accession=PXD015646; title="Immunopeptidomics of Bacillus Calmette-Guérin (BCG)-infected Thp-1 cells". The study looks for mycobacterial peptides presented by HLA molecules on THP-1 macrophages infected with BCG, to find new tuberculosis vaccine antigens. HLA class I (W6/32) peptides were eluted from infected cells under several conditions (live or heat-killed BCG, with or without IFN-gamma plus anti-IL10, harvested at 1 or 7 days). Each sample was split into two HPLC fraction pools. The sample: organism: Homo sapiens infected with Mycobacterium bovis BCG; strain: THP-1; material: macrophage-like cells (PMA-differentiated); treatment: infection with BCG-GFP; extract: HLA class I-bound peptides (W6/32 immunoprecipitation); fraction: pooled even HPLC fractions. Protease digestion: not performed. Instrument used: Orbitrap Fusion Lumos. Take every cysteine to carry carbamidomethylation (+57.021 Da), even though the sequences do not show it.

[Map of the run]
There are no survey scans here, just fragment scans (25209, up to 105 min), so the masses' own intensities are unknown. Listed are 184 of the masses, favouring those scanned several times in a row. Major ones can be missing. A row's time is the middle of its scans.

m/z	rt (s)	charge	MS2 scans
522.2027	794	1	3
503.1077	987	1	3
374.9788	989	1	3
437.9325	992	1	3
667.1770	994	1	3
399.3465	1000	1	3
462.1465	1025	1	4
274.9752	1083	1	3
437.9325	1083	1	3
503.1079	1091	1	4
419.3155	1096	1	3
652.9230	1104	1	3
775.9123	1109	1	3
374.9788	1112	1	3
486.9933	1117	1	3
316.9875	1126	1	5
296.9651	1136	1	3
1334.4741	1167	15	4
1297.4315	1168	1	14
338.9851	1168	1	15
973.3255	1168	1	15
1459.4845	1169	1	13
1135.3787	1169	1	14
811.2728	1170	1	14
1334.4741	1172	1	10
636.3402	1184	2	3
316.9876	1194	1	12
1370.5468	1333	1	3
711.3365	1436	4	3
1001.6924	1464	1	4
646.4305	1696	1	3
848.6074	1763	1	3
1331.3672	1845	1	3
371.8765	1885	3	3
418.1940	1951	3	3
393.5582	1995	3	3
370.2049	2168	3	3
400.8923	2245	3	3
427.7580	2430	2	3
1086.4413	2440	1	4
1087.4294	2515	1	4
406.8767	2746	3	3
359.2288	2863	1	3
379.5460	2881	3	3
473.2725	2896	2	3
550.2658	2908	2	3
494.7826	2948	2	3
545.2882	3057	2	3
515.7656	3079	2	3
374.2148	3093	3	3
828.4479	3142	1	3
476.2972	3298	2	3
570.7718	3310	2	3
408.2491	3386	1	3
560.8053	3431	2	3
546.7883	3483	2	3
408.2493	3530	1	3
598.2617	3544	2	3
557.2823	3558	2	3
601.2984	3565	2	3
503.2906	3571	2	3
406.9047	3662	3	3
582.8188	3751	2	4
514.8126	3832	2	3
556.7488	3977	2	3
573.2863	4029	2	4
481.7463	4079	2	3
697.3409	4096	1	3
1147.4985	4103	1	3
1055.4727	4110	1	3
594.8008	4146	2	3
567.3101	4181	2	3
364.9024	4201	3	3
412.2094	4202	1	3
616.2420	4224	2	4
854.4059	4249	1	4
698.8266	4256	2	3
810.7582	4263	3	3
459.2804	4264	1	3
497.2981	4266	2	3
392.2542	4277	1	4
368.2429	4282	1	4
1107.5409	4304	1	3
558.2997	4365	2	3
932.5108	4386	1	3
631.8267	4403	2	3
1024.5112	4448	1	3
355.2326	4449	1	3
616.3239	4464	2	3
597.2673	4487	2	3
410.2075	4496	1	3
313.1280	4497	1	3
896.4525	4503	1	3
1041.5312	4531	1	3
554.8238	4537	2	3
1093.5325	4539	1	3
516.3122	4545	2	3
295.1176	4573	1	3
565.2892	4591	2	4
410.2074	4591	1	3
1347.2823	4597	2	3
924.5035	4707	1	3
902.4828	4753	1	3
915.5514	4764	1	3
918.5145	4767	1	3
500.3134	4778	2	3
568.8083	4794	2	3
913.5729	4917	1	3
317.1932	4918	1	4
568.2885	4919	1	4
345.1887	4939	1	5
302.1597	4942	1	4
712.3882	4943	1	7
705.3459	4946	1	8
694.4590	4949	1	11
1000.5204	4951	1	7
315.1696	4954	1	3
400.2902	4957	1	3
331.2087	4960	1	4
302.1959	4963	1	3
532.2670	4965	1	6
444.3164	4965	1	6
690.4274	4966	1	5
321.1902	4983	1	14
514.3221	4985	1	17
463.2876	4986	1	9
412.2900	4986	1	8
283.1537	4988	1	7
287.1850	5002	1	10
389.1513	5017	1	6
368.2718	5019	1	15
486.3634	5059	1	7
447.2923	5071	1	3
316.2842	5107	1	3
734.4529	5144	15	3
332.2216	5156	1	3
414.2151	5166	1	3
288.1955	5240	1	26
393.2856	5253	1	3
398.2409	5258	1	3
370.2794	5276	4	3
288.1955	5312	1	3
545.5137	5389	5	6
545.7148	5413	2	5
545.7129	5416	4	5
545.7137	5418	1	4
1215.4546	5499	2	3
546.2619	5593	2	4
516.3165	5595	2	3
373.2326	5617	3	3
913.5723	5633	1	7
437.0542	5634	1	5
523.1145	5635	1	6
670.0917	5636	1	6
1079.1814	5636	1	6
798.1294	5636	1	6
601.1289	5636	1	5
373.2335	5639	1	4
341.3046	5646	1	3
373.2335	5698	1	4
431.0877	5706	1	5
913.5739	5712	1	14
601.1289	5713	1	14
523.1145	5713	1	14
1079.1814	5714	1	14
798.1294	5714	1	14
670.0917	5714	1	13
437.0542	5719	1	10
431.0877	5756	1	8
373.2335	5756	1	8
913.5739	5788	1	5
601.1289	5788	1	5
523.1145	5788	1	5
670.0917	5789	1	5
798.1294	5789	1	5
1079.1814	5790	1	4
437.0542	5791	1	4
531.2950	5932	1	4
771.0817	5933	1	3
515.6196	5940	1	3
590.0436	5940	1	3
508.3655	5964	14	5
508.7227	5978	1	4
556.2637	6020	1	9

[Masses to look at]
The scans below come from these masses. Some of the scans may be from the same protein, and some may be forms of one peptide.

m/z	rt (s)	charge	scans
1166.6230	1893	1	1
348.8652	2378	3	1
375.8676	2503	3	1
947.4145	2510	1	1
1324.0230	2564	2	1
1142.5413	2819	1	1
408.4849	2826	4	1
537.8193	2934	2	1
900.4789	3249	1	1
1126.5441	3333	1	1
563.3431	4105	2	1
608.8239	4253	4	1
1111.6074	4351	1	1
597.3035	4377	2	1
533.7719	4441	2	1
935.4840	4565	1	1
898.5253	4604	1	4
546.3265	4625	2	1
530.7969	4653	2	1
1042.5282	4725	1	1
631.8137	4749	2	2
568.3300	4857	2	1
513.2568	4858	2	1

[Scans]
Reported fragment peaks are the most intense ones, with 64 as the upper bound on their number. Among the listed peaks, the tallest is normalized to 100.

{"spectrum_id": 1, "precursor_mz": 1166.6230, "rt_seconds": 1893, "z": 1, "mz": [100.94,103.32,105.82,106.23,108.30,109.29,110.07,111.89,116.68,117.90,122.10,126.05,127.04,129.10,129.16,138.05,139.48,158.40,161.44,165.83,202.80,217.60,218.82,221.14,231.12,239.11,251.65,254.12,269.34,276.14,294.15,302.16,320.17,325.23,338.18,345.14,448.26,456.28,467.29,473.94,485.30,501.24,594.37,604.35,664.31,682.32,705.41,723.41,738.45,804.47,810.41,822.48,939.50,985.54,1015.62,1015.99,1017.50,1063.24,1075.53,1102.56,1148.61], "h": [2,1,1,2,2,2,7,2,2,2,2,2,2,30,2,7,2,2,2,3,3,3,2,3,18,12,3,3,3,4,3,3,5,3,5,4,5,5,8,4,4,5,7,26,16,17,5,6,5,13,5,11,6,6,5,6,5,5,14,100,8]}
Assignments:
345.14,y2
682.32,y5
810.41,y6
485.30,b4
723.41,b6
822.48,b7
985.54,b8
664.31,y5-18
467.29,b4-18
604.35,b5-18
705.41,b6-18
804.47,b7-18
1148.61,precursor-18
320.17,int HTV-18
338.18,int HTV
501.24,int HTVY
110.07,imm H
Shortlist:
1. DLKKHTVYY | very strong, 99%
Source protein: Ubiquitin-protein ligase E3B (UBE3B, Q7Z3V4, Homo sapiens)

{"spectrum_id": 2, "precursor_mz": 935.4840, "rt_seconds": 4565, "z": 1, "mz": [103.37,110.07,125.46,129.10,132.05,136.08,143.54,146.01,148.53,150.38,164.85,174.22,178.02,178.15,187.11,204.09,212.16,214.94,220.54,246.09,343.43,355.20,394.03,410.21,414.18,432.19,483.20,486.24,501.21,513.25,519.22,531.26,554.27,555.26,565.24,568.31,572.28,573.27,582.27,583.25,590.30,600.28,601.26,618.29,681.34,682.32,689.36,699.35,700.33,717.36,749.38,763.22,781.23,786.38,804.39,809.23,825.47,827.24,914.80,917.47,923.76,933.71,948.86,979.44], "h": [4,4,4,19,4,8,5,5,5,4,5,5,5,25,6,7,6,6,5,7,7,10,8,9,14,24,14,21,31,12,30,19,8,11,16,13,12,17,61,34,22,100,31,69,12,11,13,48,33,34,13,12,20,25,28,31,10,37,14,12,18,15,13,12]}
Assignments:
749.38,y7
187.11,b2
432.19,b4
519.22,b5
618.29,b6
717.36,b7
804.39,b8
414.18,b4-18
501.21,b5-18
600.28,b6-18
601.26,b6-17
699.35,b7-18
700.33,b7-17
786.38,b8-18
590.30,a6
689.36,a7
917.47,precursor-18
246.09,int MN
Shortlist:
1. SVMNSVVSL | very strong, 99%
Source protein: Eukaryotic translation initiation factor 3 subunit M (EIF3M, Q7L2H7, Homo sapiens)

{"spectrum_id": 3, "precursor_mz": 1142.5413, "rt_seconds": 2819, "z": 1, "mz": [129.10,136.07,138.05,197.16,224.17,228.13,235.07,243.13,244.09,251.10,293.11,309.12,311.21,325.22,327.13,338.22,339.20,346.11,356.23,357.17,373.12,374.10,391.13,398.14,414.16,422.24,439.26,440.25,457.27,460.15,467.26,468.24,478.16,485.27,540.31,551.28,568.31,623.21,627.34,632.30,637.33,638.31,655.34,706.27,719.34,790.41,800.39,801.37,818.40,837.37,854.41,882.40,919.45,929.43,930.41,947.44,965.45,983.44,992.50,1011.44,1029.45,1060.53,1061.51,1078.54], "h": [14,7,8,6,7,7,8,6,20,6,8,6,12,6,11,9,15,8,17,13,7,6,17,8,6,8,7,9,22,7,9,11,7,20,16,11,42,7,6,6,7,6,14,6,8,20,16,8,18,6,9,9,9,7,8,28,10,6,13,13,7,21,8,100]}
Assignments:
356.23,b3
485.27,b4
632.30,b5
719.34,b6
882.40,b7
1011.44,b8
243.13,y2-18
467.26,b4-18
468.24,b4-17
568.31,b5-64
655.34,b6-64
818.40,b7-64
947.44,b8-64
457.27,a4
854.41,a7
983.44,a8
1078.54,precursor-64
136.07,imm Y
Shortlist:
1. KLNEM[+15.9949]SYEL | strong, 90%
Source protein: Myomegalin (PDE4DIP, Q5VU43, Homo sapiens)

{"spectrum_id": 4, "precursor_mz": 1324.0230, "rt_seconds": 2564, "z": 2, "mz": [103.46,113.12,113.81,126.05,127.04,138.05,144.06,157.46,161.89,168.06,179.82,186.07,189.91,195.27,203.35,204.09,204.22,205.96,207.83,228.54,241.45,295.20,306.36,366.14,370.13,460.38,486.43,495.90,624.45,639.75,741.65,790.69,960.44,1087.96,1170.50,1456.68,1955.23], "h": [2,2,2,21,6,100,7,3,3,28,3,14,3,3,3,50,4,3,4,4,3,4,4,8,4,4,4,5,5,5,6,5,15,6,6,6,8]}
Assignments: no assignments
Shortlist: no confident match

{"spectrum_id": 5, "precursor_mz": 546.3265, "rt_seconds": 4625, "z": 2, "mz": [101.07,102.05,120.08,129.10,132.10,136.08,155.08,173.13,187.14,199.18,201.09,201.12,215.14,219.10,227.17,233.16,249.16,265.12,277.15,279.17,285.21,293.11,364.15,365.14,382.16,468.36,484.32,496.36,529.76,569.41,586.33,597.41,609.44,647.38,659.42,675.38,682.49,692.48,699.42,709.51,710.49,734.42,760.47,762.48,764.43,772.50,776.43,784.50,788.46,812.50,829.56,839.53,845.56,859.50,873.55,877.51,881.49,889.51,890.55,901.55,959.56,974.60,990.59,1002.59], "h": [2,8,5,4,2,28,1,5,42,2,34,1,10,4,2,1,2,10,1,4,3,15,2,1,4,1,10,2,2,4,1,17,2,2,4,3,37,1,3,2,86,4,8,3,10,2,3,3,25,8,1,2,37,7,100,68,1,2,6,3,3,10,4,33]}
Assignments:
219.10,y2
382.16,y3
764.43,y6
877.51,y7
990.59,y8
215.14,b2
484.32,b4
597.41,b5
710.49,b6
873.55,b7
1002.59,b8
201.09,y2-18
364.15,y3-18
859.50,y7-18
692.48,b6-18
187.14,a2
569.41,a5
682.49,a6
845.56,a7
974.60,a8
199.18,int LL-28
227.17,int LL
249.16,int LY-28
265.12,int YE-28
277.15,int LY
293.11,int YE
496.36,int LLRL
102.05,imm E
136.08,imm Y
Shortlist:
1. TLLRLLYEA | very strong, 99%
Source protein: Eukaryotic translation initiation factor 3 subunit M (EIF3M, Q7L2H7, Homo sapiens)

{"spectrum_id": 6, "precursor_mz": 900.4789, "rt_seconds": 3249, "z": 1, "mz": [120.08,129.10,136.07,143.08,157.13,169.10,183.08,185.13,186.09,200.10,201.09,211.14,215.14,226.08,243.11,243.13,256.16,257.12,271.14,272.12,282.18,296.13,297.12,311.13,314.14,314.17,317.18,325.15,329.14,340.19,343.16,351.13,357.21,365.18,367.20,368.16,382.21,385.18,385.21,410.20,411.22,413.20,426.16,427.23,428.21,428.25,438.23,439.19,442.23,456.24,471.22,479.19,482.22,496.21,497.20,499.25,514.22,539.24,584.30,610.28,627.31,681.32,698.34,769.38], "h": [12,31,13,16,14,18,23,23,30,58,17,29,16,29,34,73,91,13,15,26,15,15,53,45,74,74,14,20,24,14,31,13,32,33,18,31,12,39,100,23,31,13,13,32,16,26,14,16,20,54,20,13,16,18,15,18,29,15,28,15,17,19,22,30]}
Assignments:
317.18,y3
143.08,b2
256.16,b3
385.21,b4
456.24,b5
584.30,b6
698.34,b7
769.38,b8
185.13,y2-18
427.23,y4-18
428.21,y4-17
499.25,y5-17
627.31,y6-18
367.20,b4-18
438.23,b5-18
681.32,b7-17
357.21,a4
428.25,a5
311.13,int EAQ-18
314.14,int AQN
314.17,int ALE
329.14,int EAQ
385.18,int AQNA
442.23,int LEAQ
Shortlist:
1. AALEAQNAL | very strong, 99%
Source protein: CUGBP Elav-like family member 1 (CELF1, Q92879, Homo sapiens) (or a close relative)

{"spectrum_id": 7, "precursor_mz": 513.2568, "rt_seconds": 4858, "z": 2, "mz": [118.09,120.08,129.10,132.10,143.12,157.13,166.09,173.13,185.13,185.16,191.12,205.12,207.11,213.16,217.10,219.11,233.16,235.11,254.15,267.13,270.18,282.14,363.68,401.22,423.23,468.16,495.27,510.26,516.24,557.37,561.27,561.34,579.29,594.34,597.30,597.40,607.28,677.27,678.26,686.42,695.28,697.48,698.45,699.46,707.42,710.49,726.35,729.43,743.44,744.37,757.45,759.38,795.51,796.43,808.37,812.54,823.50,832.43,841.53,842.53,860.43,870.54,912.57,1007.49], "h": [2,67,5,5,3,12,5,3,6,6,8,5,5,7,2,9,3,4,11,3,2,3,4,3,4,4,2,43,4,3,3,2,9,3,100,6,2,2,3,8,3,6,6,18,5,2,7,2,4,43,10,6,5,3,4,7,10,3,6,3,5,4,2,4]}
Assignments:
166.09,y1
267.13,y2
423.23,y3
510.26,y4
597.30,y5
744.37,y6
282.14,b3
516.24,b5
759.38,b7
860.43,b8
579.29,y5-18
726.35,y6-18
363.68,y6-18^2
254.15,a3
832.43,a8
207.11,int FS-28
217.10,int FS-18
235.11,int FS
120.08,imm F
Shortlist:
1. [-17.0265]-QGIFSSRTF | very strong, 99%
Source protein: Secretory carrier-associated membrane protein 2 (SCAMP2, O15127, Homo sapiens)

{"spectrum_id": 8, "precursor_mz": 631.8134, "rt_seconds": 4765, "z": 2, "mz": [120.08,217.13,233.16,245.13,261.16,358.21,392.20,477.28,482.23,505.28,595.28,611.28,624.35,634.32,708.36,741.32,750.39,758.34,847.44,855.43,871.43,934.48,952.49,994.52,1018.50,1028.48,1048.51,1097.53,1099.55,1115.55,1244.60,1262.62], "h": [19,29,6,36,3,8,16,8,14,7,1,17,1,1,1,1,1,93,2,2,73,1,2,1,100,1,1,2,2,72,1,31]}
Assignments:
482.23,y4
611.28,y5
758.34,y6
871.43,y7
1018.50,y8
1115.55,y9
245.13,b2
392.20,b3
505.28,b4
994.52,b8
741.32,y6-17
1097.53,y9-18
217.13,a2
477.28,a4
1262.62,precursor
233.16,int FI-28
261.16,int FI
358.21,int PFI
634.32,int PFIFE
120.08,imm F
Shortlist:
1. FPFIFEGRSY | very strong, 99%
Source protein: Matrix metalloproteinase-9 (MMP9, P14780, Homo sapiens)

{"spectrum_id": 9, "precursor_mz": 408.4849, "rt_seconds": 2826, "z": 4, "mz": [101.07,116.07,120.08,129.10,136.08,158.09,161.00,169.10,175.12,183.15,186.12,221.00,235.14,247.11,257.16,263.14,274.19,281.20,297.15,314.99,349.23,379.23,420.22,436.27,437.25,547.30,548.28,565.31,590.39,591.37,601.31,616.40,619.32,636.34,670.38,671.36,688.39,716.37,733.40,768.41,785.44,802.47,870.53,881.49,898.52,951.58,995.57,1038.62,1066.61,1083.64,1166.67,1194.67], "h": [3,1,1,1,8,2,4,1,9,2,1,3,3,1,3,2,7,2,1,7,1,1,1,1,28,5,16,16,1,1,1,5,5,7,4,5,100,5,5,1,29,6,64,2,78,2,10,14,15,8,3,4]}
Assignments:
175.12,y1
274.19,y2
437.25,y3
565.31,y4
636.34,y5
733.40,y6
688.39,b5
785.44,b6
898.52,b7
995.57,b8
1066.61,b9
1194.67,b10
158.09,y1-17
257.16,y2-17
420.22,y3-17
547.30,y4-18
548.28,y4-17
619.32,y5-17
716.37,y6-17
670.38,b5-18
671.36,b5-17
768.41,b6-17
881.49,b7-17
870.53,a7
1038.62,a9
1166.67,a10
169.10,int PA
235.14,int YV-28
263.14,int YV
297.15,int PAQ
101.07,imm Q
120.08,imm F
136.08,imm Y
Shortlist:
1. IRRFDPIPAQYVR | very strong, 99%
Source protein: Neuropilin-2 (NRP2, O60462, Homo sapiens)

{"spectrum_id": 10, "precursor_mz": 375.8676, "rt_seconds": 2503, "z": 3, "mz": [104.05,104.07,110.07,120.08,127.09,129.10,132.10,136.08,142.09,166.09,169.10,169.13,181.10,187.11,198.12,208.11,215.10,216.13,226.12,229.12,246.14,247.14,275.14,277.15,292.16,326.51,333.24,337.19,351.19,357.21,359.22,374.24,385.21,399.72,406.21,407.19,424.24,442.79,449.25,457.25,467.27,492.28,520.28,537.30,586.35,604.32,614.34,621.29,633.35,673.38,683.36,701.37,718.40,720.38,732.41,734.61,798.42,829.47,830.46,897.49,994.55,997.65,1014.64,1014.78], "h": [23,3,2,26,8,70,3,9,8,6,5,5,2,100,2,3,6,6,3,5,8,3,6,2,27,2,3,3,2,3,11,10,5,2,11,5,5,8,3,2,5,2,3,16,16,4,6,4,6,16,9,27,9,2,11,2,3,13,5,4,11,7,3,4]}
Assignments:
166.09,y1
798.42,y6
399.72,y6^2
897.49,y7
449.25,y7^2
994.55,y8
277.15,y2-17
104.05,imm M
120.08,imm F
Shortlist:
1. MPVRNFSKF | moderate, 70%
Source protein: Centrosomal protein of 19 kDa (CEP19, Q96LK0, Homo sapiens), if the peptide is right

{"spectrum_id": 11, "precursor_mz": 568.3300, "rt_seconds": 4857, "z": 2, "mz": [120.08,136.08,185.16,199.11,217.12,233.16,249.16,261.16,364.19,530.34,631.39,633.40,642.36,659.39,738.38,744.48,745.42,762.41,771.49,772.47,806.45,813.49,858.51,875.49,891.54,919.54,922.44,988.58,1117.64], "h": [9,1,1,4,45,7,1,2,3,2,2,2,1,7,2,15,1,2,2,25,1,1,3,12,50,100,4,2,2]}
Assignments:
217.12,y2
364.19,y3
762.41,y6
875.49,y7
988.58,y8
261.16,b2
530.34,b4
659.39,b5
772.47,b6
919.54,b7
199.11,y2-18
642.36,b5-17
233.16,a2
631.39,a5
744.48,a6
891.54,a7
120.08,imm F
Shortlist:
1. FLIRELFPT | very strong, 99%
Source protein: Gamma-interferon-inducible lysosomal thiol reductase (IFI30, P13284, Homo sapiens)

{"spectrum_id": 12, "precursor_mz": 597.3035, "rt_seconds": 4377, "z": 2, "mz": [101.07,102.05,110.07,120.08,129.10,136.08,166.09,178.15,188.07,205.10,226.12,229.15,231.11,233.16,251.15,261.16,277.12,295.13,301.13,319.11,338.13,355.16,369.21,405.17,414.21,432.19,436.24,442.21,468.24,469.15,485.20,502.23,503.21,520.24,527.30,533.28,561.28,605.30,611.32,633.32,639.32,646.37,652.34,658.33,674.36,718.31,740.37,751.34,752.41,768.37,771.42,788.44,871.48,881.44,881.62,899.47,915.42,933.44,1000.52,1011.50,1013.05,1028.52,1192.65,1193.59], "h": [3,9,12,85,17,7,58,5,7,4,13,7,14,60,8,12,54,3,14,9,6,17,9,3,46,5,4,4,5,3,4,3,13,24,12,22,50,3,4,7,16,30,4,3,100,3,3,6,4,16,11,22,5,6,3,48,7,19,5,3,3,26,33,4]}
Assignments:
166.09,y1
295.13,y2
520.24,y4
633.32,y5
933.44,y7
261.16,b2
561.28,b4
674.36,b5
771.42,b6
899.47,b7
1028.52,b8
277.12,y2-18
405.17,y3-18
502.23,y4-18
503.21,y4-17
1011.50,b8-17
233.16,a2
533.28,a4
646.37,a5
871.48,a7
1000.52,a8
1193.59,precursor
226.12,int PQ
251.15,int HL
301.13,int YH
355.16,int PQE
414.21,int IYH
468.24,int LPQE
527.30,int IYHL
101.07,imm Q
102.05,imm E
110.07,imm H
120.08,imm F
136.08,imm Y
Shortlist:
1. FIYHLPQEF | very strong, 99%
Source protein: CUGBP Elav-like family member 1 (CELF1, Q92879, Homo sapiens) (or a close relative)

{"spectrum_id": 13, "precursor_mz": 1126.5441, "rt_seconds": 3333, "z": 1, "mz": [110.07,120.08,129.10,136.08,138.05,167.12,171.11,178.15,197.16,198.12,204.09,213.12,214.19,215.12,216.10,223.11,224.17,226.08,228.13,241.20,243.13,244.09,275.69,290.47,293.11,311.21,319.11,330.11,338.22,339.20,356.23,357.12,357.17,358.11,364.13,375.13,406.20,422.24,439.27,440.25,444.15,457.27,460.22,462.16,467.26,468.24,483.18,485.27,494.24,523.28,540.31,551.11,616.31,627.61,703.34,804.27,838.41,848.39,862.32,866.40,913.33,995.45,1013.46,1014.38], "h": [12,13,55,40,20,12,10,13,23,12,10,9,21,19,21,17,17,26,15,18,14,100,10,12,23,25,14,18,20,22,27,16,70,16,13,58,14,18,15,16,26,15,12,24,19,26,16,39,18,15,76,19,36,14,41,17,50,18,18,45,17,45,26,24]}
Against scan 3, the neutral mass is about 16.00 Da lighter. Recurring here: that scan's b3 and b4. Moved by the same mass: scan 3's b5 to 616.31, b6 to 703.34, b7 to 866.40, b8 to 995.45.
Assignments:
356.23,b3
485.27,b4
616.31,b5
703.34,b6
866.40,b7
995.45,b8
243.13,y2-18
406.20,y3-18
467.26,b4-18
468.24,b4-17
848.39,b7-18
214.19,a2
457.27,a4
838.41,a7
357.12,int NEM-18
357.17,int LNE
375.13,int NEM
462.16,int NEMS
136.08,imm Y
Shortlist:
1. KLNEMSYEL | very strong, 99%
Source protein: Myomegalin (PDE4DIP, Q5VU43, Homo sapiens)

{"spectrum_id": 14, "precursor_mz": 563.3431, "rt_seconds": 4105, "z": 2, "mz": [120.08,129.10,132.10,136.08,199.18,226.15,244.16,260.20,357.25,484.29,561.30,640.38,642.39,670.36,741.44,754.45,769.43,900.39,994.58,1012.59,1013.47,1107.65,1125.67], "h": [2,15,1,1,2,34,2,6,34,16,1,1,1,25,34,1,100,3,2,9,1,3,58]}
Assignments:
132.10,y1
260.20,y2
357.25,y3
642.39,y5
484.29,b4
670.36,b5
769.43,b6
994.58,b8
741.44,a6
1125.67,precursor
226.15,int PK
Shortlist:
1. RVLDWVPKL | very strong, 99%
Source protein: Neuron navigator 1 (NAV1, Q8NEY1, Homo sapiens)

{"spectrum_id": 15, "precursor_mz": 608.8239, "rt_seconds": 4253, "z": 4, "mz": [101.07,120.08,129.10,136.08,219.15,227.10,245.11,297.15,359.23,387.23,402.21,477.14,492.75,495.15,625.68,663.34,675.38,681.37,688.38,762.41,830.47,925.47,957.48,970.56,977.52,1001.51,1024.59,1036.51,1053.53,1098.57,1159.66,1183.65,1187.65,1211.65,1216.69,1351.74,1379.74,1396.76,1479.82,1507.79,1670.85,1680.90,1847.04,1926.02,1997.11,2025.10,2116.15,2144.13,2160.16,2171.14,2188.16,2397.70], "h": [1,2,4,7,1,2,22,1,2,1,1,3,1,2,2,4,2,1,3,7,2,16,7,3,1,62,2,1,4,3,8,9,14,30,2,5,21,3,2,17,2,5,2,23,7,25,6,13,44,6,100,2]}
Assignments:
245.11,y2
663.34,y5
762.41,y6
925.47,y7
1053.53,y8
1001.51,b8
1098.57,b9
1211.65,b10
1379.74,b12
1507.79,b13
1670.85,b14
1926.02,b16
2025.10,b17
2188.16,b18
227.10,y2-18
1036.51,y8-17
492.75,b8-17^2
681.37,b12-18^2
2171.14,b18-17
1183.65,a10
1351.74,a12
1997.11,a17
2160.16,a18
297.15,int PAQ
101.07,imm Q
120.08,imm F
136.08,imm Y
Shortlist:
1. TPDIRRFDPIPAQYVRVYPE | very strong, 99%
Source protein: Neuropilin-2 (NRP2, O60462, Homo sapiens)

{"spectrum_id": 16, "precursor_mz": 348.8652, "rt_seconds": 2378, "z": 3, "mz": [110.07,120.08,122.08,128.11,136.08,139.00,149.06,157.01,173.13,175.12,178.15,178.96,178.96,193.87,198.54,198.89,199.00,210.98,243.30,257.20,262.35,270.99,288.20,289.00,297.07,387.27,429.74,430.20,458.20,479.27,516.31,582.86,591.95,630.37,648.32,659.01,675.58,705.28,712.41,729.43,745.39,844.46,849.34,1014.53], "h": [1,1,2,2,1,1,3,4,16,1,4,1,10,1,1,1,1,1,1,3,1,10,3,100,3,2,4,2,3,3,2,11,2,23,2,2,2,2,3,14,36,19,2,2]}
Assignments: no assignments
Shortlist: no confident match

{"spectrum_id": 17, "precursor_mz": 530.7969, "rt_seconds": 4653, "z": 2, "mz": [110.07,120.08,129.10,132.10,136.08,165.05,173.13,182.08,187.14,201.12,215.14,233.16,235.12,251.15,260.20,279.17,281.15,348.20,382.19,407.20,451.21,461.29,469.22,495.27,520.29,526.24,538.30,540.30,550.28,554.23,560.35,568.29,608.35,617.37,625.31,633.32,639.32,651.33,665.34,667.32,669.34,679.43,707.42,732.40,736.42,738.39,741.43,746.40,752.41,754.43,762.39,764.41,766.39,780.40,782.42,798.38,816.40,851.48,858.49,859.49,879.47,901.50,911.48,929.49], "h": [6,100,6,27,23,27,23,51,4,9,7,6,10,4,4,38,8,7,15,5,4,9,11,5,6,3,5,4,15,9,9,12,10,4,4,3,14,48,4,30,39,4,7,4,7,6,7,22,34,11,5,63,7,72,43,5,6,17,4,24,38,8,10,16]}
Assignments:
132.10,y1
279.17,y2
382.19,b3
469.22,b4
568.29,b5
669.34,b6
782.42,b7
929.49,b8
451.21,b4-18
550.28,b5-18
651.33,b6-18
764.41,b7-18
911.48,b8-18
540.30,a5
754.43,a7
901.50,a8
173.13,int VT-28
187.14,int TL-28
201.12,int VT
215.14,int TL
251.15,int LH
110.07,imm H
120.08,imm F
Shortlist:
1. MLHSVTLFL | very strong, 99%
Source protein: Secretory carrier-associated membrane protein 2 (SCAMP2, O15127, Homo sapiens)

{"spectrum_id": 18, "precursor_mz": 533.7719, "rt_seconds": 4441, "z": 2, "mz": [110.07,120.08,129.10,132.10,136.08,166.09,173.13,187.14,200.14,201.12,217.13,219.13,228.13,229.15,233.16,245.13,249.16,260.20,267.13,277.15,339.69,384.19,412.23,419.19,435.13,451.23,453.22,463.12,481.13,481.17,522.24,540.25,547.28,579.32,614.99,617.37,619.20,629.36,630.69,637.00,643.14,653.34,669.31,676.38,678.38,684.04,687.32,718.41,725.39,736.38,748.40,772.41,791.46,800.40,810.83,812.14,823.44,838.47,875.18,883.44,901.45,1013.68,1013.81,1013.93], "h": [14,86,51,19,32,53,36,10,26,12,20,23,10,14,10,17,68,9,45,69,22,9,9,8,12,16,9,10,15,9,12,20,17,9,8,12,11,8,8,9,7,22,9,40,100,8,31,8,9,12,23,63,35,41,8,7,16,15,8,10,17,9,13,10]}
Assignments:
166.09,y1
267.13,y2
245.13,b2
453.22,b4
540.25,b5
687.32,b6
800.40,b7
901.45,b8
451.23,b8^2
522.24,b5-18
669.31,b6-18
883.44,b8-18
217.13,a2
772.41,a7
653.34,int PAHSFI
110.07,imm H
120.08,imm F
Shortlist:
1. FPAHSFITF | very strong, 99%
Source protein: Cadherin EGF LAG seven-pass G-type receptor 2 (CELSR2, Q9HCU4, Homo sapiens)

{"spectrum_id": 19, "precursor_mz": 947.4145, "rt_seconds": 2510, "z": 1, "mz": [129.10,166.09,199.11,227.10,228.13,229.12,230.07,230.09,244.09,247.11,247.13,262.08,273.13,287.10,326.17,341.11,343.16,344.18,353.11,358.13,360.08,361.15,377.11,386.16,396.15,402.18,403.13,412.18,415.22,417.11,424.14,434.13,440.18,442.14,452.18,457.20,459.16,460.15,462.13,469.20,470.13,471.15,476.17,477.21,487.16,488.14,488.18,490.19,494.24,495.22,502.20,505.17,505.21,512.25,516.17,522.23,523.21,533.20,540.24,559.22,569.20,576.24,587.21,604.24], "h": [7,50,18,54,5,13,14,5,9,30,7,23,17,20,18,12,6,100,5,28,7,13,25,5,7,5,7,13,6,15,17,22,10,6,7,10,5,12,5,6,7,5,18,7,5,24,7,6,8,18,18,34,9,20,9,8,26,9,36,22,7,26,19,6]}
Assignments:
247.13,y2
344.18,y3
415.22,y4
247.11,b2
361.15,b3
533.20,b5
604.24,b6
229.12,y2-18
326.17,y3-18
412.18,b4-64
469.20,b5-64
516.17,b5-17
540.24,b6-64
587.21,b6-17
505.21,a5
576.24,a6
244.09,int DGA
287.10,int NDG
358.13,int NDGA
377.11,int M[+15.9949]ND
434.13,int M[+15.9949]NDG
Shortlist:
1. VM[+15.9949]NDGAPEV | very strong, 99%
Source protein: Phosphatidylinositol 3,4,5-trisphosphate-dependent Rac exchanger 1 protein (PREX1, Q8TCU6, Homo sapiens)

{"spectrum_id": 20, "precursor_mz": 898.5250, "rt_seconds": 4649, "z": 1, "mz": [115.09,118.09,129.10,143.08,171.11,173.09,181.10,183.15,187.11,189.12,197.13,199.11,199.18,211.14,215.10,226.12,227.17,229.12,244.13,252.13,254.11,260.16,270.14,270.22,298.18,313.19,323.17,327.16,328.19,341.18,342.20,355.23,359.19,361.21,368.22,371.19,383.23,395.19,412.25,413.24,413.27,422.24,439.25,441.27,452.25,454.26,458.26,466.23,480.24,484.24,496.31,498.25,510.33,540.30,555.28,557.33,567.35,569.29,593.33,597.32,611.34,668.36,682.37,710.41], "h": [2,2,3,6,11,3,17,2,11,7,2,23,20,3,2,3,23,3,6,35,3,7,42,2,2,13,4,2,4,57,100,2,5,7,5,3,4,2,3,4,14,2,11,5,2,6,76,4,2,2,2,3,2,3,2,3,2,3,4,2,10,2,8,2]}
Assignments:
118.09,y1
189.12,y2
260.16,y3
361.21,y4
458.26,y5
557.33,y6
227.17,b2
342.20,b3
441.27,b4
710.41,b7
171.11,y2-18
199.18,a2
413.27,a4
226.12,int TAA-18
244.13,int TAA
252.13,int PTA-18
270.14,int PTA
298.18,int VPT
328.19,int LDV
341.18,int PTAA
Shortlist:
1. LLDVPTAAV | very strong, 99%
Source protein: Gamma-interferon-inducible lysosomal thiol reductase (IFI30, P13284, Homo sapiens)

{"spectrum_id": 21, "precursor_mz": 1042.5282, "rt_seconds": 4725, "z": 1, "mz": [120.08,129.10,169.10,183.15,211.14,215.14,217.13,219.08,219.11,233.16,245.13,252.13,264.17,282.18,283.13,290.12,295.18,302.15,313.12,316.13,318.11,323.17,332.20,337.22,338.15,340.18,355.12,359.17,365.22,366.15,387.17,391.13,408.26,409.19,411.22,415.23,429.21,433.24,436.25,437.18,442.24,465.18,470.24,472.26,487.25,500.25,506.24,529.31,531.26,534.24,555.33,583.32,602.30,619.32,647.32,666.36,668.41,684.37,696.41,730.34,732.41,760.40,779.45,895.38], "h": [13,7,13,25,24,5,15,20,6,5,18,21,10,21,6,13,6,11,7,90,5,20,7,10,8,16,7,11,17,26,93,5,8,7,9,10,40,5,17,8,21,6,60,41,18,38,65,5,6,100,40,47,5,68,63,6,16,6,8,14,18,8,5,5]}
Assignments:
283.13,y2
211.14,b2
282.18,b3
429.21,b4
500.25,b5
647.32,b6
760.40,b7
365.22,b4-64
436.25,b5-64
583.32,b6-64
696.41,b7-64
183.15,a2
472.26,a5
619.32,a6
732.41,a7
120.08,imm F
Shortlist:
1. IPAM[+15.9949]AFITY | strong, 95%
Source protein: Protein YIF1B (YIF1B, Q5BJH7, Homo sapiens)

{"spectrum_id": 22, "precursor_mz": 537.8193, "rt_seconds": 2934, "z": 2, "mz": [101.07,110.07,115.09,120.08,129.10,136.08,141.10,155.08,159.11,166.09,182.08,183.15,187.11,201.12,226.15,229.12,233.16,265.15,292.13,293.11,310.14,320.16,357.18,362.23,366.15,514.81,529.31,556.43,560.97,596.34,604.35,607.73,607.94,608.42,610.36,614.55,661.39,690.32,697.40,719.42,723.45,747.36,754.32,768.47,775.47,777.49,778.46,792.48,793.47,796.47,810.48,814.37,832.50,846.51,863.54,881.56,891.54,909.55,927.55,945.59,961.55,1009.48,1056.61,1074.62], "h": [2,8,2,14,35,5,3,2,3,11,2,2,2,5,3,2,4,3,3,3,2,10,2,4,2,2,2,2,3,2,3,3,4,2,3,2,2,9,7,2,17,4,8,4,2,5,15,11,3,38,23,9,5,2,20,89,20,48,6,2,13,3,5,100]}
Assignments:
166.09,y1
265.15,y2
961.55,y8
608.42,b5
723.45,b6
362.23,b6^2
810.48,b7
909.55,b8
792.48,b7-18
891.54,b8-18
183.15,a2
881.56,a8
1074.62,precursor
610.36,int PRKLD
697.40,int PRKLDS
120.08,imm F
Shortlist:
1. LPRKLDSVF | very strong, 98%
Source protein: Matrix metalloproteinase-9 (MMP9, P14780, Homo sapiens)

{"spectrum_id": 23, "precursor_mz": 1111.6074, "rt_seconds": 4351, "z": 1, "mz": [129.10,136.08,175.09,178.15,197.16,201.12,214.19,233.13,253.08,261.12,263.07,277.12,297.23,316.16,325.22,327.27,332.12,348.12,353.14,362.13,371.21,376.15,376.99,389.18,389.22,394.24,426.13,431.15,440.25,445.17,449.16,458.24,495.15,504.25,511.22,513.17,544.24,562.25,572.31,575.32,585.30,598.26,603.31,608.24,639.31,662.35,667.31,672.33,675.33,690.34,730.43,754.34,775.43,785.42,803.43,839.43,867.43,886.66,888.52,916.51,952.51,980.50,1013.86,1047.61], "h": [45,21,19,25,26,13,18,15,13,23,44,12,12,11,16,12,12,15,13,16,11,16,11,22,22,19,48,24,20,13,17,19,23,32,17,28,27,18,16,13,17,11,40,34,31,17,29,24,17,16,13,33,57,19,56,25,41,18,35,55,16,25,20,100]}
Assignments:
389.22,b3
504.25,b4
667.31,b5
754.34,b6
867.43,b7
980.50,b8
325.22,b3-64
440.25,b4-64
603.31,b5-64
690.34,b6-64
803.43,b7-64
916.51,b8-64
214.19,a2
639.31,a5
839.43,a7
952.51,a8
1047.61,precursor-64
136.08,imm Y
Shortlist:
1. KIM[+15.9949]DYSLLL | strong, 90%
Source protein: Phosphatidylinositol 4-phosphate 5-kinase type-1 beta (PIP5K1B, O14986, Homo sapiens) (or a close relative)

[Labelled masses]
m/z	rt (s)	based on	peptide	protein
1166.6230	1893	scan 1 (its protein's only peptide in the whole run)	DLKKHTVYY	UBE3B (rests on one peptide)
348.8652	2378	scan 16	unknown	-
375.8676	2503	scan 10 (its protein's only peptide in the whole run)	MPVRNFSKF (uncertain)	CEP19, if the peptide is right (rests on one peptide)
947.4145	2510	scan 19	VM[+15.9949]NDGAPEV	PREX1
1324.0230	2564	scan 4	unknown	-
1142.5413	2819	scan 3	KLNEM[+15.9949]SYEL	PDE4DIP
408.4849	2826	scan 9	IRRFDPIPAQYVR	NRP2
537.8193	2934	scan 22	LPRKLDSVF	MMP9
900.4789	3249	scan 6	AALEAQNAL	CELF1 (or a close relative)
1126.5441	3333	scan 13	KLNEMSYEL	PDE4DIP
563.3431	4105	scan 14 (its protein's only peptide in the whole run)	RVLDWVPKL	NAV1 (rests on one peptide)
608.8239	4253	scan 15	TPDIRRFDPIPAQYVRVYPE	NRP2
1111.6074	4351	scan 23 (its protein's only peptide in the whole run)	KIM[+15.9949]DYSLLL	PIP5K1B (or a close relative) (rests on one peptide)
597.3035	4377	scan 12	FIYHLPQEF	CELF1 (or a close relative)
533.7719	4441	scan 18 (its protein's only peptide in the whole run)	FPAHSFITF	CELSR2 (rests on one peptide)
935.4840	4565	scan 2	SVMNSVVSL	EIF3M
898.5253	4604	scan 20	LLDVPTAAV	IFI30
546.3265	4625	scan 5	TLLRLLYEA	EIF3M
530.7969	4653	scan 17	MLHSVTLFL	SCAMP2
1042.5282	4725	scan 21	IPAM[+15.9949]AFITY	YIF1B
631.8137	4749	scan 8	FPFIFEGRSY	MMP9
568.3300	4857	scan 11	FLIRELFPT	IFI30
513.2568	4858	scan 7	[-17.0265]-QGIFSSRTF	SCAMP2

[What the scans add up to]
- Scans 2 and 5: 2 peptides of Eukaryotic translation initiation factor 3 subunit M (EIF3M, Q7L2H7, Homo sapiens). These scans cover residues 62-70 and 163-171 of its 374 residues.
- Scans 6 and 12: 2 peptides of CUGBP Elav-like family member 1 (CELF1, Q92879, Homo sapiens). These scans cover residues 71-79 and 404-412 of its 486 residues. Each could also come from a close relative.
- Scans 7 and 17: 2 peptides of Secretory carrier-associated membrane protein 2 (SCAMP2, O15127, Homo sapiens). These scans cover residues 157-165 and 306-314 of its 329 residues.
- Scans 8 and 22: 2 peptides of Matrix metalloproteinase-9 (MMP9, P14780, Homo sapiens). These scans cover residues 232-241 and 563-571 of its 707 residues.
- Scans 9 and 15: 2 peptides of Neuropilin-2 (NRP2, O60462, Homo sapiens). These scans cover residues 557-576 of its 931 residues.
- Scans 11 and 20: 2 peptides of Gamma-interferon-inducible lysosomal thiol reductase (IFI30, P13284, Homo sapiens). These scans cover residues 16-24 and 78-86 of its 250 residues.